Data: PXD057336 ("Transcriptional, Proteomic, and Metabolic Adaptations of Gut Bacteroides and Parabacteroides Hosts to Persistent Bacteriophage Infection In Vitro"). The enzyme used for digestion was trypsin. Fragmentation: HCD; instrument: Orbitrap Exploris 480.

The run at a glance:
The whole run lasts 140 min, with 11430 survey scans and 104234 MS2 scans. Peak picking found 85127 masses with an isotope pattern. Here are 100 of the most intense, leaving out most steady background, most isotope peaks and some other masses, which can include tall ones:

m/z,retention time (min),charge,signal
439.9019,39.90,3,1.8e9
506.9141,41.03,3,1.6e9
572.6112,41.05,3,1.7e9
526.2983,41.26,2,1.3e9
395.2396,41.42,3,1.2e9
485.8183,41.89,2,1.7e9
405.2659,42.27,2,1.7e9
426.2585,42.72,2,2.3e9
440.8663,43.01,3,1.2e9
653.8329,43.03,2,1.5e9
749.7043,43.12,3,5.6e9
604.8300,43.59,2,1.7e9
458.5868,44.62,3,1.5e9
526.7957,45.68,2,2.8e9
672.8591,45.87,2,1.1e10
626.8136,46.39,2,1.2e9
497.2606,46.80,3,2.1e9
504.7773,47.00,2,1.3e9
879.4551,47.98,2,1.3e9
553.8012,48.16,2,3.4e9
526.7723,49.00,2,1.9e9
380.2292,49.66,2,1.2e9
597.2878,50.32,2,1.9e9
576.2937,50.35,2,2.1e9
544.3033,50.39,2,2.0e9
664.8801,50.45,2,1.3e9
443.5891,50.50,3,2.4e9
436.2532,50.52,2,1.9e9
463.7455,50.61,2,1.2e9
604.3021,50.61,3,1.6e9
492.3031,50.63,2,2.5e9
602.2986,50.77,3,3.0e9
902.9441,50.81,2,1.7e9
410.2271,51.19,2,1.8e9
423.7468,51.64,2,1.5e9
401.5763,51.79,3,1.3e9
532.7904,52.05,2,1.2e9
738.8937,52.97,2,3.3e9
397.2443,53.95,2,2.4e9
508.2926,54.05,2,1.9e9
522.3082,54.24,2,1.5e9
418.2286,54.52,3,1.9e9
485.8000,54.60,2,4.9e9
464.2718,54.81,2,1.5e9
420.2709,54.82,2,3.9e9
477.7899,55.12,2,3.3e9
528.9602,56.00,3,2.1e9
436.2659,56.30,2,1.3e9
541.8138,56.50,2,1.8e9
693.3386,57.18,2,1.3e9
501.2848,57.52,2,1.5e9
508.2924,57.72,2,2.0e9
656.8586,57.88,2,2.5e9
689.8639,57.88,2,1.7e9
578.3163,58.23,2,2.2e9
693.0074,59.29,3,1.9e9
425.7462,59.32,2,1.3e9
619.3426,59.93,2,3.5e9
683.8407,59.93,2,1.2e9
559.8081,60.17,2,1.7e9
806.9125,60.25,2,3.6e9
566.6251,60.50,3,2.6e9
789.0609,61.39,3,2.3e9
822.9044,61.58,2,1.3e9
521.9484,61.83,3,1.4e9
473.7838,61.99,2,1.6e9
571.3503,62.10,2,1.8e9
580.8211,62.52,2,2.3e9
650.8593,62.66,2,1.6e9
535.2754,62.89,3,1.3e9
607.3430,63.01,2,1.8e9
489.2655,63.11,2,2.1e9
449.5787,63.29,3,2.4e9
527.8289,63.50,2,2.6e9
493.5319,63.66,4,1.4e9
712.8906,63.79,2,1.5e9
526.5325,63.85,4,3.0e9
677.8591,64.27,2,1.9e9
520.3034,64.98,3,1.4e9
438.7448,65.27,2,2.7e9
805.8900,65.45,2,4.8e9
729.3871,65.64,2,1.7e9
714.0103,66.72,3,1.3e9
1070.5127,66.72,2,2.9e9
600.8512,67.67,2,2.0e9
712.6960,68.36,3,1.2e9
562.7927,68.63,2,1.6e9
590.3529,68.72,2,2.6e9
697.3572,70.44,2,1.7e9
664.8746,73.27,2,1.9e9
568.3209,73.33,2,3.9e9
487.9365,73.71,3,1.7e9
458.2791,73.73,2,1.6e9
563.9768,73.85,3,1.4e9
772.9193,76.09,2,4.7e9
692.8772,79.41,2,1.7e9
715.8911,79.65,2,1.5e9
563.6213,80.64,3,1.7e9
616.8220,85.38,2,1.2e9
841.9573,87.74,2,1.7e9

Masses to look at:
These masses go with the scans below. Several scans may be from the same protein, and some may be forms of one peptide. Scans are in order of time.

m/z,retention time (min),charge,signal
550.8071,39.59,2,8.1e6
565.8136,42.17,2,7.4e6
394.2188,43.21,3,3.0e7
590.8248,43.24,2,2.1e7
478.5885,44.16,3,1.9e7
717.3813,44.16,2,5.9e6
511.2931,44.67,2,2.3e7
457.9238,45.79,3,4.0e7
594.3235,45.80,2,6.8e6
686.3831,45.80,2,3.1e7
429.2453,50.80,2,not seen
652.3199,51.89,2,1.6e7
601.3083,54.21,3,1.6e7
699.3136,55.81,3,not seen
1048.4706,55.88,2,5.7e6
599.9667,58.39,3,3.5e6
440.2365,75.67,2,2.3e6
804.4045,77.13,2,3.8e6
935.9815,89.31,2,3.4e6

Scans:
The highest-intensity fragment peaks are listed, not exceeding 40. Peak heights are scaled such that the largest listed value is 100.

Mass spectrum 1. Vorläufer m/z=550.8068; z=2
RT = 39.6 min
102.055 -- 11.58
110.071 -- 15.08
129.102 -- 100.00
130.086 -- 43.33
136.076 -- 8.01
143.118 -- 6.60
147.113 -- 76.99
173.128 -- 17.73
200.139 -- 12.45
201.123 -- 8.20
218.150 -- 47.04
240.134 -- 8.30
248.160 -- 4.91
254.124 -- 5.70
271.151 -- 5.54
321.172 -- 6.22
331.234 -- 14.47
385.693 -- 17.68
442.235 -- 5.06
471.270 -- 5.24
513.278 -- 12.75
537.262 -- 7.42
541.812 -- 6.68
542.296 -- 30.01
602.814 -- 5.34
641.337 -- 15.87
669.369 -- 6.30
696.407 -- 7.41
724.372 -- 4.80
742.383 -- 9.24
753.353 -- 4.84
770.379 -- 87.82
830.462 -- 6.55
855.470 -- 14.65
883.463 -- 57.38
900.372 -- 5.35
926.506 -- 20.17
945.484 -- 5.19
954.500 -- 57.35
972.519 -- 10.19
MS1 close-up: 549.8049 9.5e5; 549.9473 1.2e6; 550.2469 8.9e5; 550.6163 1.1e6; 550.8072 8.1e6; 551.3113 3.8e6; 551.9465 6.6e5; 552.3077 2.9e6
ID: NRLEQELAK [0.99]
From: Cytochrome c-552 (nrfA, Q8A7V7, Bacteroides thetaiotaomicron)
Marked peaks:
102.055 -- 11.58 imm. E
110.071 -- 15.08 none
129.102 -- 100.00 y1-H2O
130.086 -- 43.33 y1-NH3
136.076 -- 8.01 none
143.118 -- 6.60 none
147.113 -- 76.99 y1
173.128 -- 17.73 none
200.139 -- 12.45 y2-H2O
201.123 -- 8.20 y2-NH3
218.150 -- 47.04 y2
240.134 -- 8.30 none
248.160 -- 4.91 none
254.124 -- 5.70 b2-NH3
271.151 -- 5.54 b2
321.172 -- 6.22 b5²⁺
331.234 -- 14.47 y3
385.693 -- 17.68 b6²⁺
442.235 -- 5.06 b7²⁺
471.270 -- 5.24 none
513.278 -- 12.75 b4
537.262 -- 7.42 none
541.812 -- 6.68 none
542.296 -- 30.01 precursor-NH3²⁺
602.814 -- 5.34 none
641.337 -- 15.87 b5
669.369 -- 6.30 none
696.407 -- 7.41 none
724.372 -- 4.80 none
742.383 -- 9.24 a6
753.353 -- 4.84 b6-NH3
770.379 -- 87.82 b6
830.462 -- 6.55 y7
855.470 -- 14.65 a7
883.463 -- 57.38 b7
900.372 -- 5.35 none
926.506 -- 20.17 a8
945.484 -- 5.19 none
954.500 -- 57.35 b8
972.519 -- 10.19 none

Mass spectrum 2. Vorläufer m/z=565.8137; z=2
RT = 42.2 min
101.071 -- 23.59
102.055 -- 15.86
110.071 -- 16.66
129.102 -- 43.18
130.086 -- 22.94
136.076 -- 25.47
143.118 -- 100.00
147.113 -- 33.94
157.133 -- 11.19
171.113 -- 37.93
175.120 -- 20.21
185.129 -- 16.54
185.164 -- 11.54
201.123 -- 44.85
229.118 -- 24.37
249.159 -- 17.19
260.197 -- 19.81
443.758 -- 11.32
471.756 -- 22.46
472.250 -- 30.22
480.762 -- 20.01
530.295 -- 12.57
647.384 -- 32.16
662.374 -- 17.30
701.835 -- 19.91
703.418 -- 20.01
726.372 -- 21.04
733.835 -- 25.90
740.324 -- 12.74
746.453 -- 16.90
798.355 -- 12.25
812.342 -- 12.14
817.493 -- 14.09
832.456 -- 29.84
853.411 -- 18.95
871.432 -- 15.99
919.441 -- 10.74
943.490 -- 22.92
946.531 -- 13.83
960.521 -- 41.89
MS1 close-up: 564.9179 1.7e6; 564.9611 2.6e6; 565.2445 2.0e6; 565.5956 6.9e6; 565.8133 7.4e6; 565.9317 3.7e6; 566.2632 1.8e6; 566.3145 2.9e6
ID: AVQEWKEIK [0.99]
From: CAP-Gly protein (DWX27_03685, A0AAQ0RU75, Bacteroides intestinalis)
Marked peaks:
101.071 -- 23.59 imm. Q
102.055 -- 15.86 imm. E
110.071 -- 16.66 none
129.102 -- 43.18 y1-H2O
130.086 -- 22.94 y1-NH3
136.076 -- 25.47 none
143.118 -- 100.00 a2
147.113 -- 33.94 y1
157.133 -- 11.19 none
171.113 -- 37.93 b2
175.120 -- 20.21 none
185.129 -- 16.54 none
185.164 -- 11.54 none
201.123 -- 44.85 none
229.118 -- 24.37 none
249.159 -- 17.19 none
260.197 -- 19.81 y2
443.758 -- 11.32 none
471.756 -- 22.46 y7-H2O²⁺
472.250 -- 30.22 y7-NH3²⁺
480.762 -- 20.01 y7²⁺
530.295 -- 12.57 y8²⁺
647.384 -- 32.16 none
662.374 -- 17.30 none
701.835 -- 19.91 none
703.418 -- 20.01 y5
726.372 -- 21.04 none
733.835 -- 25.90 none
740.324 -- 12.74 none
746.453 -- 16.90 none
798.355 -- 12.25 none
812.342 -- 12.14 none
817.493 -- 14.09 none
832.456 -- 29.84 y6
853.411 -- 18.95 none
871.432 -- 15.99 b7
919.441 -- 10.74 none
943.490 -- 22.92 y7-NH3
946.531 -- 13.83 none
960.521 -- 41.89 y7

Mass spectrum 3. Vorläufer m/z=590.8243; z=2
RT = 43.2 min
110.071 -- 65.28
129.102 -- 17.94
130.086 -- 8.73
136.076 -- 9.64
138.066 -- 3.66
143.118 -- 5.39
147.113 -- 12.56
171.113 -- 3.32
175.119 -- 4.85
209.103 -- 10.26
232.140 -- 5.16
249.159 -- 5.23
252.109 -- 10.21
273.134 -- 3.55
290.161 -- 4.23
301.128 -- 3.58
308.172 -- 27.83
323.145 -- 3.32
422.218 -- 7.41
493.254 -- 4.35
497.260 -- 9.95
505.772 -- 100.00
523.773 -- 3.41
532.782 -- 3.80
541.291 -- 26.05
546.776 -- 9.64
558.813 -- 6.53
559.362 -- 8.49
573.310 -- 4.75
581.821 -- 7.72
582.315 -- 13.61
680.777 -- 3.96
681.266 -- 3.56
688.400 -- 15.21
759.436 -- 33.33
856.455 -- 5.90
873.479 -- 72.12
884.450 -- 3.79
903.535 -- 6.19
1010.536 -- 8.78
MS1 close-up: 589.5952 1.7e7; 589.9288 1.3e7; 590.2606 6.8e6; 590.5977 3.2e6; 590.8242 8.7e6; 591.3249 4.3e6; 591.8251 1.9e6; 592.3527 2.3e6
ID: VAHNAETLLGR [0.99]
From: Tetratricopeptide repeat protein (DWX27_01055, A0A3E4KV29, Bacteroides intestinalis)
Marked peaks:
110.071 -- 65.28 imm. H
129.102 -- 17.94 none
130.086 -- 8.73 none
136.076 -- 9.64 none
138.066 -- 3.66 none
143.118 -- 5.39 a2
147.113 -- 12.56 none
171.113 -- 3.32 b2
175.119 -- 4.85 y1
209.103 -- 10.26 internal AH
232.140 -- 5.16 y2
249.159 -- 5.23 none
252.109 -- 10.21 internal HN
273.134 -- 3.55 none
290.161 -- 4.23 b3-H2O
301.128 -- 3.58 none
308.172 -- 27.83 b3
323.145 -- 3.32 internal AHN
422.218 -- 7.41 b4
493.254 -- 4.35 b5
497.260 -- 9.95 y9-NH3²⁺
505.772 -- 100.00 y9²⁺
523.773 -- 3.41 none
532.782 -- 3.80 y10-NH3²⁺
541.291 -- 26.05 y10²⁺
546.776 -- 9.64 none
558.813 -- 6.53 none
559.362 -- 8.49 y5
573.310 -- 4.75 none
581.821 -- 7.72 precursor-H2O²⁺
582.315 -- 13.61 precursor-NH3²⁺
680.777 -- 3.96 none
681.266 -- 3.56 none
688.400 -- 15.21 y6
759.436 -- 33.33 y7
856.455 -- 5.90 y8-NH3
873.479 -- 72.12 y8
884.450 -- 3.79 none
903.535 -- 6.19 none
1010.536 -- 8.78 y9

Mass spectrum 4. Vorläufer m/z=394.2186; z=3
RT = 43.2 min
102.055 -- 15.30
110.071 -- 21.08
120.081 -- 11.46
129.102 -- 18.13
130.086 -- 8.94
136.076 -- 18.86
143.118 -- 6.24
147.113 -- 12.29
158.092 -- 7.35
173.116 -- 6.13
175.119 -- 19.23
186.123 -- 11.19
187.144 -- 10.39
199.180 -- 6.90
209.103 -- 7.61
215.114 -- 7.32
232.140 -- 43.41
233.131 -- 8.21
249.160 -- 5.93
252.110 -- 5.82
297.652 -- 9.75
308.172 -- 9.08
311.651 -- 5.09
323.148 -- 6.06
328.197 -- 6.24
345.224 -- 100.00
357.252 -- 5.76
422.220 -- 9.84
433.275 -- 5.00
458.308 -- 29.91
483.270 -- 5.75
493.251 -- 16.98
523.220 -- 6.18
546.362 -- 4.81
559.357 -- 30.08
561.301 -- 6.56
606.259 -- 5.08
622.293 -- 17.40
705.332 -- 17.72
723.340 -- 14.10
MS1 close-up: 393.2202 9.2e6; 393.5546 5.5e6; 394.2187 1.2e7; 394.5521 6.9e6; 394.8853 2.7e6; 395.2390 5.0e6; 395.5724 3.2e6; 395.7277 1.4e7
Same neutral mass as scan 3, in a different charge state and at about the same time. Recurring here: that scan's b3, b5, y1, y2 and y5.
ID: VAHNAETLLGR [0.99]
From: Tetratricopeptide repeat protein (DWX27_01055, A0A3E4KV29, Bacteroides intestinalis)
Marked peaks:
102.055 -- 15.30 imm. E
110.071 -- 21.08 imm. H
120.081 -- 11.46 none
129.102 -- 18.13 none
130.086 -- 8.94 none
136.076 -- 18.86 none
143.118 -- 6.24 a2
147.113 -- 12.29 none
158.092 -- 7.35 y1-NH3
173.116 -- 6.13 y3²⁺
175.119 -- 19.23 y1
186.123 -- 11.19 none
187.144 -- 10.39 none
199.180 -- 6.90 none
209.103 -- 7.61 internal AH
215.114 -- 7.32 y2-NH3
232.140 -- 43.41 y2
233.131 -- 8.21 none
249.160 -- 5.93 none
252.110 -- 5.82 internal HN
297.652 -- 9.75 none
308.172 -- 9.08 b3
311.651 -- 5.09 b6²⁺
323.148 -- 6.06 internal AHN
328.197 -- 6.24 y3-NH3
345.224 -- 100.00 y3
357.252 -- 5.76 none
422.220 -- 9.84 none
433.275 -- 5.00 none
458.308 -- 29.91 y4
483.270 -- 5.75 none
493.251 -- 16.98 b5
523.220 -- 6.18 none
546.362 -- 4.81 none
559.357 -- 30.08 y5
561.301 -- 6.56 none
606.259 -- 5.08 none
622.293 -- 17.40 b6
705.332 -- 17.72 b7-H2O
723.340 -- 14.10 b7

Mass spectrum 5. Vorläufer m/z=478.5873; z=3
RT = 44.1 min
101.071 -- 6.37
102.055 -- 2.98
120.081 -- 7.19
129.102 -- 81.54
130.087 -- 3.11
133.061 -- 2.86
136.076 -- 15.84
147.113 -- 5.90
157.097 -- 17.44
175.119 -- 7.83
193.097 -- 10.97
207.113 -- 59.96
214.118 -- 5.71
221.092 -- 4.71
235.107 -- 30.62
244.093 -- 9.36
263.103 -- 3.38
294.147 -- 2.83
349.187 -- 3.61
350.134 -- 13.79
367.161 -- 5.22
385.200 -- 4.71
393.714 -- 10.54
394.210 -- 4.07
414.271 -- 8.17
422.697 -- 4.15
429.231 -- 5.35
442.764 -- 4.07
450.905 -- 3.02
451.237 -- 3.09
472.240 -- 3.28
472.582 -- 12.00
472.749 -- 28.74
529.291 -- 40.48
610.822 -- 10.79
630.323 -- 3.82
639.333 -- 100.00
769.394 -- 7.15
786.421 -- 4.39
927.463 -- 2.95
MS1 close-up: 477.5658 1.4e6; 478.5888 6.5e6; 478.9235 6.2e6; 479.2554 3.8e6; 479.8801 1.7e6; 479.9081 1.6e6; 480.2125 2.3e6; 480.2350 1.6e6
ID: GVGYLSAPQETRR [0.99]
From: Glycoside hydrolase (EAJ06_14990, A0A415A7E9, Bacteroides intestinalis)
Marked peaks:
101.071 -- 6.37 imm. Q
102.055 -- 2.98 imm. E
120.081 -- 7.19 none
129.102 -- 81.54 a2
130.087 -- 3.11 none
133.061 -- 2.86 none
136.076 -- 15.84 imm. Y
147.113 -- 5.90 none
157.097 -- 17.44 b2
175.119 -- 7.83 y1
193.097 -- 10.97 internal GY-CO
207.113 -- 59.96 none
214.118 -- 5.71 b3
221.092 -- 4.71 internal GY
235.107 -- 30.62 none
244.093 -- 9.36 none
263.103 -- 3.38 none
294.147 -- 2.83 none
349.187 -- 3.61 none
350.134 -- 13.79 none
367.161 -- 5.22 none
385.200 -- 4.71 y6-NH3²⁺
393.714 -- 10.54 y6²⁺
394.210 -- 4.07 none
414.271 -- 8.17 none
422.697 -- 4.15 none
429.231 -- 5.35 y7²⁺
442.764 -- 4.07 none
450.905 -- 3.02 none
451.237 -- 3.09 none
472.240 -- 3.28 none
472.582 -- 12.00 precursor-H2O³⁺
472.749 -- 28.74 y8²⁺
529.291 -- 40.48 y9²⁺
610.822 -- 10.79 y10²⁺
630.323 -- 3.82 b12²⁺
639.333 -- 100.00 y11²⁺
769.394 -- 7.15 y6-NH3
786.421 -- 4.39 y6
927.463 -- 2.95 y8-NH3

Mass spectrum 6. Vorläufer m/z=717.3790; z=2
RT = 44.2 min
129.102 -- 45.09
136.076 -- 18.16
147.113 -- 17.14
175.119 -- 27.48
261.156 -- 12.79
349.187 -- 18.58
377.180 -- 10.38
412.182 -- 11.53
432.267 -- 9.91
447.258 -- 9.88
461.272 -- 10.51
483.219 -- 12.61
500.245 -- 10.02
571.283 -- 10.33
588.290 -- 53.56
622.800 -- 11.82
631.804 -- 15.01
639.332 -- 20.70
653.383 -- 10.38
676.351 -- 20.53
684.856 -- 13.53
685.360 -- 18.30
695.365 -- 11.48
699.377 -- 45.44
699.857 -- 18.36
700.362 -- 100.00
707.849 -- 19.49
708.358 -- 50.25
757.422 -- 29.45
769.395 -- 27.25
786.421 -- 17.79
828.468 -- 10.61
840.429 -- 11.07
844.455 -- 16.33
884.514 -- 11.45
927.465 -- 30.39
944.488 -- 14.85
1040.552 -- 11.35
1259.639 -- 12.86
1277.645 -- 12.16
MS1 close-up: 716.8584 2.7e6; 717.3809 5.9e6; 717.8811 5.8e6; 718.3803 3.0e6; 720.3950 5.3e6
Same neutral mass as scan 5, in a different charge state and at about the same time. Shared peaks include that scan's y1, y6 and y11²⁺.
ID: GVGYLSAPQETRR [0.99]
From: Glycoside hydrolase (EAJ06_14990, A0A415A7E9, Bacteroides intestinalis)
Marked peaks:
129.102 -- 45.09 a2
136.076 -- 18.16 imm. Y
147.113 -- 17.14 none
175.119 -- 27.48 y1
261.156 -- 12.79 none
349.187 -- 18.58 a4
377.180 -- 10.38 b4
412.182 -- 11.53 none
432.267 -- 9.91 y3
447.258 -- 9.88 none
461.272 -- 10.51 none
483.219 -- 12.61 none
500.245 -- 10.02 none
571.283 -- 10.33 none
588.290 -- 53.56 none
622.800 -- 11.82 none
631.804 -- 15.01 none
639.332 -- 20.70 y11²⁺
653.383 -- 10.38 none
676.351 -- 20.53 none
684.856 -- 13.53 none
685.360 -- 18.30 none
695.365 -- 11.48 none
699.377 -- 45.44 none
699.857 -- 18.36 none
700.362 -- 100.00 none
707.849 -- 19.49 none
708.358 -- 50.25 none
757.422 -- 29.45 none
769.395 -- 27.25 y6-NH3
786.421 -- 17.79 y6
828.468 -- 10.61 none
840.429 -- 11.07 y7-NH3
844.455 -- 16.33 none
884.514 -- 11.45 none
927.465 -- 30.39 y8-NH3
944.488 -- 14.85 y8
1040.552 -- 11.35 y9-NH3
1259.639 -- 12.86 b12
1277.645 -- 12.16 y11

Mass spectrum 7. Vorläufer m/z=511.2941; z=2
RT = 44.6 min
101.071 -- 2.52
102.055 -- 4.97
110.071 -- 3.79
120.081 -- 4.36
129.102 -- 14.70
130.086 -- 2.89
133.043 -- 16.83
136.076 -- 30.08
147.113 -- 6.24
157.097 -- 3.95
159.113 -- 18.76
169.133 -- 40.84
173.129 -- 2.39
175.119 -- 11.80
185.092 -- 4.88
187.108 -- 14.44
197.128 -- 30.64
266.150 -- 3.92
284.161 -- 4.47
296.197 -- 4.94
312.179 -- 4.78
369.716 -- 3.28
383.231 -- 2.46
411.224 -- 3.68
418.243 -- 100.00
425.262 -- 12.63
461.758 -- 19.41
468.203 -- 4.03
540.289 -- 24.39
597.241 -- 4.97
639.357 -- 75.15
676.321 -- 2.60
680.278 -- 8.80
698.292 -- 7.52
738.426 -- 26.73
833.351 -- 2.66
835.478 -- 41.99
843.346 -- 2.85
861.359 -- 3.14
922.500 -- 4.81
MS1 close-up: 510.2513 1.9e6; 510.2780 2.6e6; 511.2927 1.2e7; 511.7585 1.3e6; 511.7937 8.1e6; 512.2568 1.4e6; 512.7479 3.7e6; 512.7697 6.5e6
ID: VSPVVDIHR [0.99]
From: Tetratricopeptide repeat protein (DWX27_01055, A0A3E4KV29, Bacteroides intestinalis)
Marked peaks:
101.071 -- 2.52 none
102.055 -- 4.97 none
110.071 -- 3.79 imm. H
120.081 -- 4.36 none
129.102 -- 14.70 none
130.086 -- 2.89 none
133.043 -- 16.83 none
136.076 -- 30.08 none
147.113 -- 6.24 none
157.097 -- 3.95 internal SP-CO
159.113 -- 18.76 a2
169.133 -- 40.84 internal PV-CO
173.129 -- 2.39 none
175.119 -- 11.80 y1
185.092 -- 4.88 internal SP
187.108 -- 14.44 b2
197.128 -- 30.64 internal PV
266.150 -- 3.92 b3-H2O
284.161 -- 4.47 b3
296.197 -- 4.94 internal PVV
312.179 -- 4.78 y2
369.716 -- 3.28 y6²⁺
383.231 -- 2.46 b4
411.224 -- 3.68 internal PVVD
418.243 -- 100.00 y7²⁺
425.262 -- 12.63 y3
461.758 -- 19.41 y8²⁺
468.203 -- 4.03 none
540.289 -- 24.39 y4
597.241 -- 4.97 none
639.357 -- 75.15 y5
676.321 -- 2.60 none
680.278 -- 8.80 none
698.292 -- 7.52 none
738.426 -- 26.73 y6
833.351 -- 2.66 none
835.478 -- 41.99 y7
843.346 -- 2.85 none
861.359 -- 3.14 none
922.500 -- 4.81 none

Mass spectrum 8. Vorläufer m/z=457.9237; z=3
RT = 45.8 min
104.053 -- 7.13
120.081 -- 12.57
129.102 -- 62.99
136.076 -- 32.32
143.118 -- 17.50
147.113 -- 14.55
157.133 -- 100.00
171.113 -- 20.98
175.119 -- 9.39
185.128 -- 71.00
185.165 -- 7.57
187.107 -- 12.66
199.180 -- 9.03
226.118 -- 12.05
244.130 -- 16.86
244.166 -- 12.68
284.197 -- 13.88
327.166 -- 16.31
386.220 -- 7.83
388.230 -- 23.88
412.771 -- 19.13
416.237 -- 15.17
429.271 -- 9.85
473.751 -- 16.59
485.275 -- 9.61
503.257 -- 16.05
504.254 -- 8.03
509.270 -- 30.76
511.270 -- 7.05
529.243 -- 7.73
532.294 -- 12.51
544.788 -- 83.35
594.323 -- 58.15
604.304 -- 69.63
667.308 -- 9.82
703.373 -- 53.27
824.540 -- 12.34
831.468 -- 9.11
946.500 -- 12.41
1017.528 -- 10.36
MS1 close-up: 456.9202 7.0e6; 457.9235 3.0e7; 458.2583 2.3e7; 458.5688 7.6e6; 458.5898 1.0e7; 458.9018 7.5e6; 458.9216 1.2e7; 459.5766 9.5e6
ID: ALVAADKVTDAAAR [0.99]
From: CAP-Gly protein (DWX27_03685, A0AAQ0RU75, Bacteroides intestinalis)
Marked peaks:
104.053 -- 7.13 none
120.081 -- 12.57 none
129.102 -- 62.99 none
136.076 -- 32.32 none
143.118 -- 17.50 internal VA-CO
147.113 -- 14.55 none
157.133 -- 100.00 a2
171.113 -- 20.98 internal VA
175.119 -- 9.39 y1
185.128 -- 71.00 b2
185.165 -- 7.57 none
187.107 -- 12.66 none
199.180 -- 9.03 none
226.118 -- 12.05 none
244.130 -- 16.86 internal DK
244.166 -- 12.68 none
284.197 -- 13.88 b3
327.166 -- 16.31 none
386.220 -- 7.83 none
388.230 -- 23.88 y4
412.771 -- 19.13 none
416.237 -- 15.17 y8²⁺
429.271 -- 9.85 none
473.751 -- 16.59 y9²⁺
485.275 -- 9.61 none
503.257 -- 16.05 y5
504.254 -- 8.03 none
509.270 -- 30.76 y10²⁺
511.270 -- 7.05 none
529.243 -- 7.73 none
532.294 -- 12.51 none
544.788 -- 83.35 y11²⁺
594.323 -- 58.15 y12²⁺
604.304 -- 69.63 y6
667.308 -- 9.82 none
703.373 -- 53.27 y7
824.540 -- 12.34 none
831.468 -- 9.11 y8
946.500 -- 12.41 y9
1017.528 -- 10.36 y10

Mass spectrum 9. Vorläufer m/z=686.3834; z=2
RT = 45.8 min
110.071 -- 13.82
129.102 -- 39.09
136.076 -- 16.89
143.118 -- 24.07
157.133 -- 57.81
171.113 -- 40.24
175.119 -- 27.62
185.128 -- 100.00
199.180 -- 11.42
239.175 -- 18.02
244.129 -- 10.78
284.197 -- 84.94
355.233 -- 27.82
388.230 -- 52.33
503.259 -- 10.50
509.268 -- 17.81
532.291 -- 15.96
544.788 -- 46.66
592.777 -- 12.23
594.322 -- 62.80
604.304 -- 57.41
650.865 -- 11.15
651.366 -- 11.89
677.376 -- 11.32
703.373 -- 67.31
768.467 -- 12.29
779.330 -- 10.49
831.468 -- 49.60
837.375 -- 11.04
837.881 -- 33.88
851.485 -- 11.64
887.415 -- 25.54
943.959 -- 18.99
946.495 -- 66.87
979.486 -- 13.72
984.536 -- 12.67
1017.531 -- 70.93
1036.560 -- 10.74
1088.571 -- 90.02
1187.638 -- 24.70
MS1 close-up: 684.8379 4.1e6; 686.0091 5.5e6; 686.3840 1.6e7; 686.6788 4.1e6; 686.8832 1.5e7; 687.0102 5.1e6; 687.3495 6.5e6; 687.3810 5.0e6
The same neutral mass as scan 8, in a different charge state and at about the same time. Recurring here: scan 8's y6, y7, y8, y9, y10, y10²⁺, y11²⁺ and y12²⁺.
ID: ALVAADKVTDAAAR [0.99]
From: CAP-Gly protein (DWX27_03685, A0AAQ0RU75, Bacteroides intestinalis)
Marked peaks:
110.071 -- 13.82 none
129.102 -- 39.09 none
136.076 -- 16.89 none
143.118 -- 24.07 internal VA-CO
157.133 -- 57.81 a2
171.113 -- 40.24 internal VA
175.119 -- 27.62 y1
185.128 -- 100.00 b2
199.180 -- 11.42 none
239.175 -- 18.02 none
244.129 -- 10.78 internal DK
284.197 -- 84.94 b3
355.233 -- 27.82 b4
388.230 -- 52.33 y4
503.259 -- 10.50 y5
509.268 -- 17.81 y10²⁺
532.291 -- 15.96 none
544.788 -- 46.66 y11²⁺
592.777 -- 12.23 none
594.322 -- 62.80 y12²⁺
604.304 -- 57.41 y6
650.865 -- 11.15 y13²⁺
651.366 -- 11.89 y13²⁺ M+1
677.376 -- 11.32 precursor-H2O²⁺
703.373 -- 67.31 y7
768.467 -- 12.29 b8
779.330 -- 10.49 none
831.468 -- 49.60 y8
837.375 -- 11.04 none
837.881 -- 33.88 none
851.485 -- 11.64 none
887.415 -- 25.54 none
943.959 -- 18.99 none
946.495 -- 66.87 y9
979.486 -- 13.72 none
984.536 -- 12.67 b10
1017.531 -- 70.93 y10
1036.560 -- 10.74 none
1088.571 -- 90.02 y11
1187.638 -- 24.70 y12

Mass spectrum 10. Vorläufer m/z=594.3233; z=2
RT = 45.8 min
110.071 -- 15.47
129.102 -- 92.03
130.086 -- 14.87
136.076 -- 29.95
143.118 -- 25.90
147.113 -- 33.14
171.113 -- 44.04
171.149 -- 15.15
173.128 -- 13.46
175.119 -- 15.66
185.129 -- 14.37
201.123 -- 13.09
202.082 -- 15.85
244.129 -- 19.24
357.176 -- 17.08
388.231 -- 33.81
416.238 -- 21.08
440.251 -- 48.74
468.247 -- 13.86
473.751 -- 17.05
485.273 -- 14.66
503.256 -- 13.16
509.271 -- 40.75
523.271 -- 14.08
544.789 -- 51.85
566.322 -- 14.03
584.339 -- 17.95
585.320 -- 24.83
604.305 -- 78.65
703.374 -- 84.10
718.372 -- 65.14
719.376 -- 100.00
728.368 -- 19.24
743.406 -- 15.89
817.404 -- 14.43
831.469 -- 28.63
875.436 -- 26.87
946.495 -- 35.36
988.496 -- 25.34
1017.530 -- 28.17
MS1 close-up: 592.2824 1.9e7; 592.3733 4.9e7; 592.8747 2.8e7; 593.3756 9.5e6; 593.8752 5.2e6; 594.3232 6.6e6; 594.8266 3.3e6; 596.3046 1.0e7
Against scan 8, the neutral mass is about 184.12 Da lighter. The two peak together, so the shorter may have broken off the longer in the ion source. Shared peaks include that scan's y7, y8, y8²⁺, y9, y9²⁺, y10, y10²⁺ and y11²⁺.
ID: VAADKVTDAAAR [0.99]
From: CAP-Gly protein (DWX27_03685, A0AAQ0RU75, Bacteroides intestinalis)
Marked peaks:
110.071 -- 15.47 none
129.102 -- 92.03 none
130.086 -- 14.87 none
136.076 -- 29.95 none
143.118 -- 25.90 a2
147.113 -- 33.14 none
171.113 -- 44.04 b2
171.149 -- 15.15 none
173.128 -- 13.46 internal VT-CO
175.119 -- 15.66 y1
185.129 -- 14.37 none
201.123 -- 13.09 internal VT
202.082 -- 15.85 none
244.129 -- 19.24 internal DK
357.176 -- 17.08 b4
388.231 -- 33.81 y4
416.238 -- 21.08 y8²⁺
440.251 -- 48.74 none
468.247 -- 13.86 b5-NH3
473.751 -- 17.05 y9²⁺
485.273 -- 14.66 b5
503.256 -- 13.16 y5
509.271 -- 40.75 y10²⁺
523.271 -- 14.08 none
544.789 -- 51.85 y11²⁺
566.322 -- 14.03 none
584.339 -- 17.95 b6
585.320 -- 24.83 precursor-H2O²⁺
604.305 -- 78.65 y6
703.374 -- 84.10 y7
718.372 -- 65.14 none
719.376 -- 100.00 none
728.368 -- 19.24 none
743.406 -- 15.89 none
817.404 -- 14.43 none
831.469 -- 28.63 y8
875.436 -- 26.87 none
946.495 -- 35.36 y9
988.496 -- 25.34 none
1017.530 -- 28.17 y10

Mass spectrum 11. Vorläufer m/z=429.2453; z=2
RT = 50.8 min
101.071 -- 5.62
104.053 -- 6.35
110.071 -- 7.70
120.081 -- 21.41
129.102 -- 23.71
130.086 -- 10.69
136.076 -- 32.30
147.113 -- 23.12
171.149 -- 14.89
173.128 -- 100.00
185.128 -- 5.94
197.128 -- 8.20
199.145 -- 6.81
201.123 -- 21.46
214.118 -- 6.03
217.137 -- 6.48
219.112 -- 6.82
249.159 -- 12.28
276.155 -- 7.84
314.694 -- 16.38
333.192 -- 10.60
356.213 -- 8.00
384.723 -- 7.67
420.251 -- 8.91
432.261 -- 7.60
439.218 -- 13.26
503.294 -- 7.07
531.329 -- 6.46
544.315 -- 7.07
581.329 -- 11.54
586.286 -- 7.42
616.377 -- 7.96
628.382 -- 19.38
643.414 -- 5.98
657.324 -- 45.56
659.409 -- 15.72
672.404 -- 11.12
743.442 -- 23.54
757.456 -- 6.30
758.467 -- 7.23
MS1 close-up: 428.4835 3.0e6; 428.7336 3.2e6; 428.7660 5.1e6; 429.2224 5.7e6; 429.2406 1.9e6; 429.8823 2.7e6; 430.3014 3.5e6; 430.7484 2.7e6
ID: AGTPVVWK [0.90]
From: Glycoside hydrolase (EAJ06_14990, A0A415A7E9, Bacteroides intestinalis)
Marked peaks:
101.071 -- 5.62 a2
104.053 -- 6.35 none
110.071 -- 7.70 none
120.081 -- 21.41 none
129.102 -- 23.71 y1-H2O
130.086 -- 10.69 y1-NH3
136.076 -- 32.30 none
147.113 -- 23.12 y1
171.149 -- 14.89 none
173.128 -- 100.00 none
185.128 -- 5.94 none
197.128 -- 8.20 none
199.145 -- 6.81 none
201.123 -- 21.46 none
214.118 -- 6.03 none
217.137 -- 6.48 none
219.112 -- 6.82 none
249.159 -- 12.28 none
276.155 -- 7.84 none
314.694 -- 16.38 y5²⁺
333.192 -- 10.60 y2
356.213 -- 8.00 y6-H2O²⁺
384.723 -- 7.67 y7-H2O²⁺
420.251 -- 8.91 none
432.261 -- 7.60 y3
439.218 -- 13.26 none
503.294 -- 7.07 none
531.329 -- 6.46 y4
544.315 -- 7.07 none
581.329 -- 11.54 none
586.286 -- 7.42 none
616.377 -- 7.96 none
628.382 -- 19.38 y5
643.414 -- 5.98 none
657.324 -- 45.56 none
659.409 -- 15.72 none
672.404 -- 11.12 none
743.442 -- 23.54 none
757.456 -- 6.30 none
758.467 -- 7.23 none

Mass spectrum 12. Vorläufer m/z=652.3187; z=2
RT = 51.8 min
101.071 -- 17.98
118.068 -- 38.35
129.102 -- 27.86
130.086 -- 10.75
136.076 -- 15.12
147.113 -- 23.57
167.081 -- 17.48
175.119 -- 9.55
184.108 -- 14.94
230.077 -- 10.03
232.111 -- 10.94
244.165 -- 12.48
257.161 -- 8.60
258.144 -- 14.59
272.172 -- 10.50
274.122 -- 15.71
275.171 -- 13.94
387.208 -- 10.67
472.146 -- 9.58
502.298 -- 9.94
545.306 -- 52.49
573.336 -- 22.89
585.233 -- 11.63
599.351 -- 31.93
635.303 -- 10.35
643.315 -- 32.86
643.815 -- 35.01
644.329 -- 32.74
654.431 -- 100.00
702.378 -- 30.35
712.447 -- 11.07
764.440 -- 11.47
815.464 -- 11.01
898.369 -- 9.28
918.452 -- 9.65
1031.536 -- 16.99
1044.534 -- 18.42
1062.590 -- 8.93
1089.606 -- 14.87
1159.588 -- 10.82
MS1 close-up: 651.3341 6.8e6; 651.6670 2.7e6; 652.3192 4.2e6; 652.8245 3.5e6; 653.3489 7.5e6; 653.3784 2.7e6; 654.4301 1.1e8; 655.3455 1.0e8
ID: QMDNLEANLQK [0.99]
From: CAP-Gly protein (DWX27_03685, A0AAQ0RU75, Bacteroides intestinalis)
Marked peaks:
101.071 -- 17.98 a1
118.068 -- 38.35 none
129.102 -- 27.86 y1-H2O
130.086 -- 10.75 y1-NH3
136.076 -- 15.12 none
147.113 -- 23.57 y1
167.081 -- 17.48 none
175.119 -- 9.55 none
184.108 -- 14.94 none
230.077 -- 10.03 none
232.111 -- 10.94 a2
244.165 -- 12.48 none
257.161 -- 8.60 y2-H2O
258.144 -- 14.59 y2-NH3
272.172 -- 10.50 none
274.122 -- 15.71 none
275.171 -- 13.94 y2
387.208 -- 10.67 none
472.146 -- 9.58 b4-NH3
502.298 -- 9.94 y4
545.306 -- 52.49 none
573.336 -- 22.89 y5
585.233 -- 11.63 b5-NH3
599.351 -- 31.93 none
635.303 -- 10.35 none
643.315 -- 32.86 precursor-H2O²⁺
643.815 -- 35.01 precursor-H2O²⁺ M+1
644.329 -- 32.74 none
654.431 -- 100.00 none
702.378 -- 30.35 y6
712.447 -- 11.07 none
764.440 -- 11.47 none
815.464 -- 11.01 y7
898.369 -- 9.28 b8-H2O
918.452 -- 9.65 none
1031.536 -- 16.99 none
1044.534 -- 18.42 y9
1062.590 -- 8.93 none
1089.606 -- 14.87 none
1159.588 -- 10.82 none

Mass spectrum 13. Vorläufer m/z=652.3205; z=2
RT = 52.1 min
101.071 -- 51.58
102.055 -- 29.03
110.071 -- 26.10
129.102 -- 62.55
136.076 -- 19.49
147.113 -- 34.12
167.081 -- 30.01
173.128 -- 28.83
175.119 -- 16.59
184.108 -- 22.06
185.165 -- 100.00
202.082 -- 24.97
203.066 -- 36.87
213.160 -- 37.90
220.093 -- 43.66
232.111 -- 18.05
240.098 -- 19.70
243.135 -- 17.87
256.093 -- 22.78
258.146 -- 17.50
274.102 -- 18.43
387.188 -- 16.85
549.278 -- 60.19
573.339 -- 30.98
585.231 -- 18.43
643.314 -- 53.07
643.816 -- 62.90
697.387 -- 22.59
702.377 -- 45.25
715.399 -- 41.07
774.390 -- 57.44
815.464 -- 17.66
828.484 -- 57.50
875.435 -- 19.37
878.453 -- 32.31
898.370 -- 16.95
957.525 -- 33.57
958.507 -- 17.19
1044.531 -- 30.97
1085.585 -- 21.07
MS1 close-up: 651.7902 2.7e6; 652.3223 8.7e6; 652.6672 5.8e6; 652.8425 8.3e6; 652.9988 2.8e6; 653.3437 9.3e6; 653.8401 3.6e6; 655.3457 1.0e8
The same precursor as scan 12 and at about the same time. Shared peaks include that scan's y1, y5, y6, y7 and y9.
ID: QMDNLEANLQK [0.99]
From: CAP-Gly protein (DWX27_03685, A0AAQ0RU75, Bacteroides intestinalis)
Marked peaks:
101.071 -- 51.58 a1
102.055 -- 29.03 imm. E
110.071 -- 26.10 none
129.102 -- 62.55 y1-H2O
136.076 -- 19.49 none
147.113 -- 34.12 y1
167.081 -- 30.01 none
173.128 -- 28.83 none
175.119 -- 16.59 none
184.108 -- 22.06 none
185.165 -- 100.00 none
202.082 -- 24.97 none
203.066 -- 36.87 none
213.160 -- 37.90 none
220.093 -- 43.66 none
232.111 -- 18.05 a2
240.098 -- 19.70 none
243.135 -- 17.87 none
256.093 -- 22.78 none
258.146 -- 17.50 y2-NH3
274.102 -- 18.43 none
387.188 -- 16.85 none
549.278 -- 60.19 none
573.339 -- 30.98 y5
585.231 -- 18.43 b5-NH3
643.314 -- 53.07 precursor-H2O²⁺
643.816 -- 62.90 precursor-H2O²⁺ M+1
697.387 -- 22.59 none
702.377 -- 45.25 y6
715.399 -- 41.07 none
774.390 -- 57.44 none
815.464 -- 17.66 y7
828.484 -- 57.50 none
875.435 -- 19.37 none
878.453 -- 32.31 none
898.370 -- 16.95 b8-H2O
957.525 -- 33.57 none
958.507 -- 17.19 none
1044.531 -- 30.97 y9
1085.585 -- 21.07 none

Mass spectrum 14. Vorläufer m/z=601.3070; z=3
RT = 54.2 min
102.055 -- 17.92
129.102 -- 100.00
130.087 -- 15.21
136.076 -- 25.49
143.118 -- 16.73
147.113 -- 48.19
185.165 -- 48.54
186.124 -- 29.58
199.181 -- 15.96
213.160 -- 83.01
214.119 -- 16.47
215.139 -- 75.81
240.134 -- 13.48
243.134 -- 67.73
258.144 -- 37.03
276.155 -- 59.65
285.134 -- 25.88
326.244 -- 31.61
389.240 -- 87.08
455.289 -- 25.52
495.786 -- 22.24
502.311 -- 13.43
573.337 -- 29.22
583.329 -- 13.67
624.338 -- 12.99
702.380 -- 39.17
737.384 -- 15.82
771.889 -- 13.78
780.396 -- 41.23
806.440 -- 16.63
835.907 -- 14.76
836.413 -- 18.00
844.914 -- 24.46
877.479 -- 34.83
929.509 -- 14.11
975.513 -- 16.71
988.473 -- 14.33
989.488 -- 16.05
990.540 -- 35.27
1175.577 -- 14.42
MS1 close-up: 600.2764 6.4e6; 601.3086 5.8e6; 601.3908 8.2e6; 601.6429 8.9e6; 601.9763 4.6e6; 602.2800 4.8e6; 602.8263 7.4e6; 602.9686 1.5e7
Compared with scan 13, the neutral mass is about 498.27 Da heavier. Shared peaks include scan 13's y1, y5 and y6.
ID: IEAGKQMDNLEANLQK [0.90]
From: CAP-Gly protein (DWX27_03685, A0AAQ0RU75, Bacteroides intestinalis)
Marked peaks:
102.055 -- 17.92 imm. E
129.102 -- 100.00 y1-H2O
130.087 -- 15.21 y1-NH3
136.076 -- 25.49 none
143.118 -- 16.73 none
147.113 -- 48.19 y1
185.165 -- 48.54 none
186.124 -- 29.58 none
199.181 -- 15.96 none
213.160 -- 83.01 none
214.119 -- 16.47 none
215.139 -- 75.81 a2
240.134 -- 13.48 none
243.134 -- 67.73 b2
258.144 -- 37.03 y2-NH3
276.155 -- 59.65 none
285.134 -- 25.88 none
326.244 -- 31.61 none
389.240 -- 87.08 none
455.289 -- 25.52 none
495.786 -- 22.24 none
502.311 -- 13.43 none
573.337 -- 29.22 y5
583.329 -- 13.67 none
624.338 -- 12.99 none
702.380 -- 39.17 y6
737.384 -- 15.82 none
771.889 -- 13.78 y14-NH3²⁺
780.396 -- 41.23 y14²⁺
806.440 -- 16.63 none
835.907 -- 14.76 y15-H2O²⁺
836.413 -- 18.00 y15-NH3²⁺
844.914 -- 24.46 y15²⁺
877.479 -- 34.83 none
929.509 -- 14.11 y8
975.513 -- 16.71 none
988.473 -- 14.33 none
989.488 -- 16.05 none
990.540 -- 35.27 none
1175.577 -- 14.42 y10

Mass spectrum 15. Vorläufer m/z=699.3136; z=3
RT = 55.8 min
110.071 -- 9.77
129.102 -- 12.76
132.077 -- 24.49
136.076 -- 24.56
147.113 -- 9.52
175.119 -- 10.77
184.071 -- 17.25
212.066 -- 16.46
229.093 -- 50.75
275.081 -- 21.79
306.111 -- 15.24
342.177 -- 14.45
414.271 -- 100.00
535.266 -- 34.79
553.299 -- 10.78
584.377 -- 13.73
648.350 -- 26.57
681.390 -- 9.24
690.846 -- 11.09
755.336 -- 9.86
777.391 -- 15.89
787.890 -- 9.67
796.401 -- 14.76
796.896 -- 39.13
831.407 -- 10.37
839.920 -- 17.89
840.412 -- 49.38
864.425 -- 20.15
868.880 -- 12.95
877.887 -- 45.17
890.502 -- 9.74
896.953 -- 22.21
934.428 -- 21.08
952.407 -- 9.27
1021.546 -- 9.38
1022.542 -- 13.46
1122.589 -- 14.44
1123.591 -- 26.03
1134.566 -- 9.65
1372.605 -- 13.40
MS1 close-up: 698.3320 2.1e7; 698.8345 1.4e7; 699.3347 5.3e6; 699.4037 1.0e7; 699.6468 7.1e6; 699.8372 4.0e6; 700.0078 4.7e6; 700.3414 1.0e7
ID: NNISASHTEDYSELSLC[+57.0215]R [0.99]
From: Tetratricopeptide repeat protein (DWX27_01055, A0A3E4KV29, Bacteroides intestinalis)
Marked peaks:
110.071 -- 9.77 imm. H
129.102 -- 12.76 none
132.077 -- 24.49 none
136.076 -- 24.56 imm. Y
147.113 -- 9.52 none
175.119 -- 10.77 y1
184.071 -- 17.25 none
212.066 -- 16.46 b2-NH3
229.093 -- 50.75 b2
275.081 -- 21.79 none
306.111 -- 15.24 none
342.177 -- 14.45 b3
414.271 -- 100.00 none
535.266 -- 34.79 y4
553.299 -- 10.78 none
584.377 -- 13.73 none
648.350 -- 26.57 y5
681.390 -- 9.24 none
690.846 -- 11.09 none
755.336 -- 9.86 y12²⁺
777.391 -- 15.89 y6
787.890 -- 9.67 none
796.401 -- 14.76 none
796.896 -- 39.13 none
831.407 -- 10.37 none
839.920 -- 17.89 none
840.412 -- 49.38 none
864.425 -- 20.15 y7
868.880 -- 12.95 y15-H2O²⁺
877.887 -- 45.17 y15²⁺
890.502 -- 9.74 none
896.953 -- 22.21 none
934.428 -- 21.08 y16²⁺
952.407 -- 9.27 b17-H2O²⁺
1021.546 -- 9.38 none
1022.542 -- 13.46 none
1122.589 -- 14.44 none
1123.591 -- 26.03 none
1134.566 -- 9.65 none
1372.605 -- 13.40 y11

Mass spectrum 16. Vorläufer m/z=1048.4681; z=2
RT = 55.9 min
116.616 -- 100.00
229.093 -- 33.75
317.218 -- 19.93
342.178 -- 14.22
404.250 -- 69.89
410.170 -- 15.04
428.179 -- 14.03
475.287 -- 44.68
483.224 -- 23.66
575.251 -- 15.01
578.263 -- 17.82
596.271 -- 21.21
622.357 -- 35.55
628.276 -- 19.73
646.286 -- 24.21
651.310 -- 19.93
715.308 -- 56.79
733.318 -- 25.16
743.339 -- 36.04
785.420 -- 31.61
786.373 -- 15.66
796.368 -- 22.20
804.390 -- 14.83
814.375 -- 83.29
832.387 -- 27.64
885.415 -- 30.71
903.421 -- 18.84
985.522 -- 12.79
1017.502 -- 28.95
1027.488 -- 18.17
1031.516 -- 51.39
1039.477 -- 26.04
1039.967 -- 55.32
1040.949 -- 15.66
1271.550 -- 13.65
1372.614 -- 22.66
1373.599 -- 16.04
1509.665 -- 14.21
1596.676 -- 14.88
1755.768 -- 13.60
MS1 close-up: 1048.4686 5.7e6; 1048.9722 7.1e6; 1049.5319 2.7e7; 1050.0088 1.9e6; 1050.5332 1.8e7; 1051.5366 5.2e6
Same neutral mass as scan 15, in a different charge state and at about the same time. The peaks in common include scan 15's b2, b3 and y11.
ID: NNISASHTEDYSELSLC[+57.0215]R [0.90]
From: Tetratricopeptide repeat protein (DWX27_01055, A0A3E4KV29, Bacteroides intestinalis)
Marked peaks:
116.616 -- 100.00 none
229.093 -- 33.75 b2
317.218 -- 19.93 none
342.178 -- 14.22 b3
404.250 -- 69.89 none
410.170 -- 15.04 none
428.179 -- 14.03 none
475.287 -- 44.68 none
483.224 -- 23.66 b5-NH3
575.251 -- 15.01 none
578.263 -- 17.82 none
596.271 -- 21.21 none
622.357 -- 35.55 none
628.276 -- 19.73 none
646.286 -- 24.21 none
651.310 -- 19.93 none
715.308 -- 56.79 none
733.318 -- 25.16 none
743.339 -- 36.04 none
785.420 -- 31.61 none
786.373 -- 15.66 none
796.368 -- 22.20 none
804.390 -- 14.83 none
814.375 -- 83.29 none
832.387 -- 27.64 none
885.415 -- 30.71 none
903.421 -- 18.84 none
985.522 -- 12.79 none
1017.502 -- 28.95 none
1027.488 -- 18.17 y8
1031.516 -- 51.39 none
1039.477 -- 26.04 precursor-H2O²⁺
1039.967 -- 55.32 precursor-NH3²⁺
1040.949 -- 15.66 none
1271.550 -- 13.65 y10
1372.614 -- 22.66 y11
1373.599 -- 16.04 none
1509.665 -- 14.21 y12
1596.676 -- 14.88 y13
1755.768 -- 13.60 none

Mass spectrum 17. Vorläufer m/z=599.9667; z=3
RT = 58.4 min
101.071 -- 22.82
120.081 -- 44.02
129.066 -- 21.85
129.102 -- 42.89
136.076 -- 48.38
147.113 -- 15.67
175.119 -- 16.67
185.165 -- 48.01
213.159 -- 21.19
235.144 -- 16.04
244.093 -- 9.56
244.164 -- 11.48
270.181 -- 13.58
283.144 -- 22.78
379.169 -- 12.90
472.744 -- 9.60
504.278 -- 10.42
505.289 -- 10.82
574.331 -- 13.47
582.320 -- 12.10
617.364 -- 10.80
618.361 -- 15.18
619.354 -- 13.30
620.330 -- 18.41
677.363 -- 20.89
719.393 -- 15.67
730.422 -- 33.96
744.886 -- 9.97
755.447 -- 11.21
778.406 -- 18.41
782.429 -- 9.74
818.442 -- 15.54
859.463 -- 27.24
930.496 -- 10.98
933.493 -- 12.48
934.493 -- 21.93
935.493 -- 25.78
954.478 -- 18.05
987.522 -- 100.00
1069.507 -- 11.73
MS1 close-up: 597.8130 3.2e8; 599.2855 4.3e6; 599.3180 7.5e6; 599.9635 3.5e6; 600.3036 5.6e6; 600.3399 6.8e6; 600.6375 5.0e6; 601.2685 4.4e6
ID: VKELFC[+57.0215]NETGFQTPK [0.90]
From: NADH pyrophosphatase (nudC_3, A0A6N2XJ60, Bacteroides intestinalis)
Marked peaks:
101.071 -- 22.82 imm. Q
120.081 -- 44.02 imm. F
129.066 -- 21.85 none
129.102 -- 42.89 y1-H2O
136.076 -- 48.38 none
147.113 -- 15.67 y1
175.119 -- 16.67 none
185.165 -- 48.01 none
213.159 -- 21.19 none
235.144 -- 16.04 none
244.093 -- 9.56 none
244.164 -- 11.48 y2
270.181 -- 13.58 none
283.144 -- 22.78 none
379.169 -- 12.90 none
472.744 -- 9.60 none
504.278 -- 10.42 none
505.289 -- 10.82 none
574.331 -- 13.47 none
582.320 -- 12.10 none
617.364 -- 10.80 b5
618.361 -- 15.18 none
619.354 -- 13.30 none
620.330 -- 18.41 y5
677.363 -- 20.89 y6
719.393 -- 15.67 none
730.422 -- 33.96 none
744.886 -- 9.97 none
755.447 -- 11.21 none
778.406 -- 18.41 y7
782.429 -- 9.74 none
818.442 -- 15.54 none
859.463 -- 27.24 none
930.496 -- 10.98 none
933.493 -- 12.48 none
934.493 -- 21.93 none
935.493 -- 25.78 none
954.478 -- 18.05 none
987.522 -- 100.00 none
1069.507 -- 11.73 none
Likely co-fragmented peptide: VLGAEGVQIGTR (2+, m/z 600.34): y1 175.119, b2 213.159, b3 270.181, y5 574.331, y7 730.422, y8 859.463, y9 930.496, y10 987.522

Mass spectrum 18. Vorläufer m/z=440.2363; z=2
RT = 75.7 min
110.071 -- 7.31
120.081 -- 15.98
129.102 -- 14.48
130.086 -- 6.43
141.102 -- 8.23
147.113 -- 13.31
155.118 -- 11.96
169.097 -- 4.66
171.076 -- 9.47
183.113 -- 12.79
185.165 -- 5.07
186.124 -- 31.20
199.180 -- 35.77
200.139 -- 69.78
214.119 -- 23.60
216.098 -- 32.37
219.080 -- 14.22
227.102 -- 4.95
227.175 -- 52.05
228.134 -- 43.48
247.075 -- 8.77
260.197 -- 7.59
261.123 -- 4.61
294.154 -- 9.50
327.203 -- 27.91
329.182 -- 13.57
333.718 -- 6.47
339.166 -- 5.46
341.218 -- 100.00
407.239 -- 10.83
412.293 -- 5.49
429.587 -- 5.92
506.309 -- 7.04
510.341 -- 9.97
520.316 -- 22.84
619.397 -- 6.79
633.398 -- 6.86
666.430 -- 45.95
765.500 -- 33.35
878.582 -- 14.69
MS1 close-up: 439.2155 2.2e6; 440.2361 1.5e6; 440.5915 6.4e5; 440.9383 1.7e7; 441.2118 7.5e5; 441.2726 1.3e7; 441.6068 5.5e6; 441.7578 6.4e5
ID: unknown
Part of the spectrum fits: NITNLVGVHLLK (3+, m/z 440.94): y1 147.113, b2 228.134, y2 260.197, b3 329.182, y4 510.341, y6 666.430, y7 765.500, y8 878.582

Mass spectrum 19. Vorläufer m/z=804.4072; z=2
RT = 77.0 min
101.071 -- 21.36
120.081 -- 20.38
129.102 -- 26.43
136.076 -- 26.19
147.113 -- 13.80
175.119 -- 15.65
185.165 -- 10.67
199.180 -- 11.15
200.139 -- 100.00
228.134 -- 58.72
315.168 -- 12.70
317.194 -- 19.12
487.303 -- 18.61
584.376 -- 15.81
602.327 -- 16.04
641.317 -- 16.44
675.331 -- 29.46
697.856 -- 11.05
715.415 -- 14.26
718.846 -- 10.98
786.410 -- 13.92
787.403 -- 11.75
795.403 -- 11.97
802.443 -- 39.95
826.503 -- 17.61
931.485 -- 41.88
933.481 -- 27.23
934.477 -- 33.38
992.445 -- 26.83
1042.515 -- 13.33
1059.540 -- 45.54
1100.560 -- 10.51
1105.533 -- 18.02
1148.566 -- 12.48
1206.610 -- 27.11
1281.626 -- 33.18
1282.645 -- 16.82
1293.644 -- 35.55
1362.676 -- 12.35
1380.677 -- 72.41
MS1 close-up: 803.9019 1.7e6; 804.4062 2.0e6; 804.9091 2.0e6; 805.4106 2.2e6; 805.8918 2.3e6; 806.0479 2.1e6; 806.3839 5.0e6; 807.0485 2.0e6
ID: NISSFQESLDAVAAR [0.99]
From: Tetratricopeptide repeat protein (DWX27_01055, A0A3E4KV29, Bacteroides intestinalis)
Marked peaks:
101.071 -- 21.36 imm. Q
120.081 -- 20.38 imm. F
129.102 -- 26.43 none
136.076 -- 26.19 none
147.113 -- 13.80 none
175.119 -- 15.65 y1
185.165 -- 10.67 none
199.180 -- 11.15 none
200.139 -- 100.00 a2
228.134 -- 58.72 b2
315.168 -- 12.70 b3
317.194 -- 19.12 y3
487.303 -- 18.61 y5
584.376 -- 15.81 none
602.327 -- 16.04 y6
641.317 -- 16.44 none
675.331 -- 29.46 none
697.856 -- 11.05 none
715.415 -- 14.26 y7
718.846 -- 10.98 none
786.410 -- 13.92 none
787.403 -- 11.75 none
795.403 -- 11.97 precursor-H2O²⁺
802.443 -- 39.95 y8
826.503 -- 17.61 none
931.485 -- 41.88 y9
933.481 -- 27.23 none
934.477 -- 33.38 none
992.445 -- 26.83 none
1042.515 -- 13.33 y10-NH3
1059.540 -- 45.54 y10
1100.560 -- 10.51 none
1105.533 -- 18.02 none
1148.566 -- 12.48 none
1206.610 -- 27.11 y11
1281.626 -- 33.18 none
1282.645 -- 16.82 none
1293.644 -- 35.55 y12
1362.676 -- 12.35 none
1380.677 -- 72.41 y13

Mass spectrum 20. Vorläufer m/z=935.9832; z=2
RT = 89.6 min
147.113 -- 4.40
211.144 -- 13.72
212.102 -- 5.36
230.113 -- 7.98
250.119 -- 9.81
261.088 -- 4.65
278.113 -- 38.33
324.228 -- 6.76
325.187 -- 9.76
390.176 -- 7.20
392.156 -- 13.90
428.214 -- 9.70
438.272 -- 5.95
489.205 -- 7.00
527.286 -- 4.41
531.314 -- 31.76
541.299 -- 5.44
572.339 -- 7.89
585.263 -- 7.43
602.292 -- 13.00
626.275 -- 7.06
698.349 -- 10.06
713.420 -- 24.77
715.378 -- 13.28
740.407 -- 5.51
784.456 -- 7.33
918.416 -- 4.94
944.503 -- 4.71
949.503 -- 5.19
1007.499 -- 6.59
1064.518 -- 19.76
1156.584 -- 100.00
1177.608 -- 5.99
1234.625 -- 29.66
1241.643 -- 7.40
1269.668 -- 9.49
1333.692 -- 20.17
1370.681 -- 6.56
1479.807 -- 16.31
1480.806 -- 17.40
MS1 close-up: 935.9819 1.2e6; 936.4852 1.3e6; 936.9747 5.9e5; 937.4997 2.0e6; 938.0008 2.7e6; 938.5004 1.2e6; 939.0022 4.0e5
ID: NYNPLIPDNLADPSLSK [0.99]
From: Glycoside hydrolase (EAJ06_14990, A0A415A7E9, Bacteroides intestinalis)
Marked peaks:
147.113 -- 4.40 y1
211.144 -- 13.72 internal PL
212.102 -- 5.36 internal NP
230.113 -- 7.98 none
250.119 -- 9.81 a2
261.088 -- 4.65 b2-NH3
278.113 -- 38.33 b2
324.228 -- 6.76 internal PLI
325.187 -- 9.76 internal NPL
390.176 -- 7.20 none
392.156 -- 13.90 b3
428.214 -- 9.70 none
438.272 -- 5.95 internal NPLI
489.205 -- 7.00 b4
527.286 -- 4.41 none
531.314 -- 31.76 y5
541.299 -- 5.44 none
572.339 -- 7.89 none
585.263 -- 7.43 b5-NH3
602.292 -- 13.00 b5
626.275 -- 7.06 internal PDNLAD
698.349 -- 10.06 b6-NH3
713.420 -- 24.77 none
715.378 -- 13.28 b6
740.407 -- 5.51 y14²⁺
784.456 -- 7.33 none
918.416 -- 4.94 none
944.503 -- 4.71 y9
949.503 -- 5.19 none
1007.499 -- 6.59 none
1064.518 -- 19.76 none
1156.584 -- 100.00 y11
1177.608 -- 5.99 none
1234.625 -- 29.66 none
1241.643 -- 7.40 none
1269.668 -- 9.49 y12
1333.692 -- 20.17 none
1370.681 -- 6.56 none
1479.807 -- 16.31 y14
1480.806 -- 17.40 y14 M+1
Likely co-fragmented peptide: IEM[+15.9949]LENDDLAPLIDQK (2+, m/z 936.97): y6 713.420, y7 784.456, y11 1241.643, y12 1370.681

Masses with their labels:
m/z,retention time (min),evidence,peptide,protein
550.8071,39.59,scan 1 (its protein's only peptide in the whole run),NRLEQELAK,nrfA (rests on one peptide)
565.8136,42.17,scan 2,AVQEWKEIK,CAP-Gly protein (A0AAQ0RU75)
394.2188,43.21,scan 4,VAHNAETLLGR,Tetratricopeptide repeat protein (A0A3E4KV29)
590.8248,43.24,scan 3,VAHNAETLLGR,Tetratricopeptide repeat protein (A0A3E4KV29)
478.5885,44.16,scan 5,GVGYLSAPQETRR,Glycoside hydrolase (A0A415A7E9)
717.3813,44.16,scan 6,GVGYLSAPQETRR,Glycoside hydrolase (A0A415A7E9)
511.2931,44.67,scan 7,VSPVVDIHR,Tetratricopeptide repeat protein (A0A3E4KV29)
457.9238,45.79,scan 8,ALVAADKVTDAAAR,CAP-Gly protein (A0AAQ0RU75)
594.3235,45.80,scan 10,VAADKVTDAAAR,CAP-Gly protein (A0AAQ0RU75)
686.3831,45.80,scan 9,ALVAADKVTDAAAR,CAP-Gly protein (A0AAQ0RU75)
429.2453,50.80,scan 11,AGTPVVWK,Glycoside hydrolase (A0A415A7E9)
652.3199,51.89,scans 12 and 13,QMDNLEANLQK,CAP-Gly protein (A0AAQ0RU75)
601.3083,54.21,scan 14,IEAGKQMDNLEANLQK,CAP-Gly protein (A0AAQ0RU75)
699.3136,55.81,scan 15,NNISASHTEDYSELSLC[+57.0215]R,Tetratricopeptide repeat protein (A0A3E4KV29)
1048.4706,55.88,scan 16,NNISASHTEDYSELSLC[+57.0215]R,Tetratricopeptide repeat protein (A0A3E4KV29)
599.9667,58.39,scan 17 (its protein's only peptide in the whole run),VKELFC[+57.0215]NETGFQTPK,NADH pyrophosphatase (A0A6N2XJ60) (rests on one peptide)
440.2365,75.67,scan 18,unknown,-
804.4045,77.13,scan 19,NISSFQESLDAVAAR,Tetratricopeptide repeat protein (A0A3E4KV29)
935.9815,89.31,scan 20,NYNPLIPDNLADPSLSK,Glycoside hydrolase (A0A415A7E9)

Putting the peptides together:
- Scans 2, 8, 9, 10, 12, 13 and 14: 5 peptides of CAP-Gly protein (DWX27_03685, A0AAQ0RU75, Bacteroides intestinalis). These scans cover residues 271-295 and 298-311 of its 344 residues.
- Scans 3, 4, 7, 15, 16 and 19: 4 peptides of Tetratricopeptide repeat protein (DWX27_01055, A0A3E4KV29, Bacteroides intestinalis). These scans cover residues 13-45, 706-716 and 720-728 of its 733 residues.
- Scans 5, 6, 11 and 20: 3 peptides of Glycoside hydrolase (EAJ06_14990, A0A415A7E9, Bacteroides intestinalis). These scans cover residues 301-317, 337-344 and 606-618 of its 770 residues.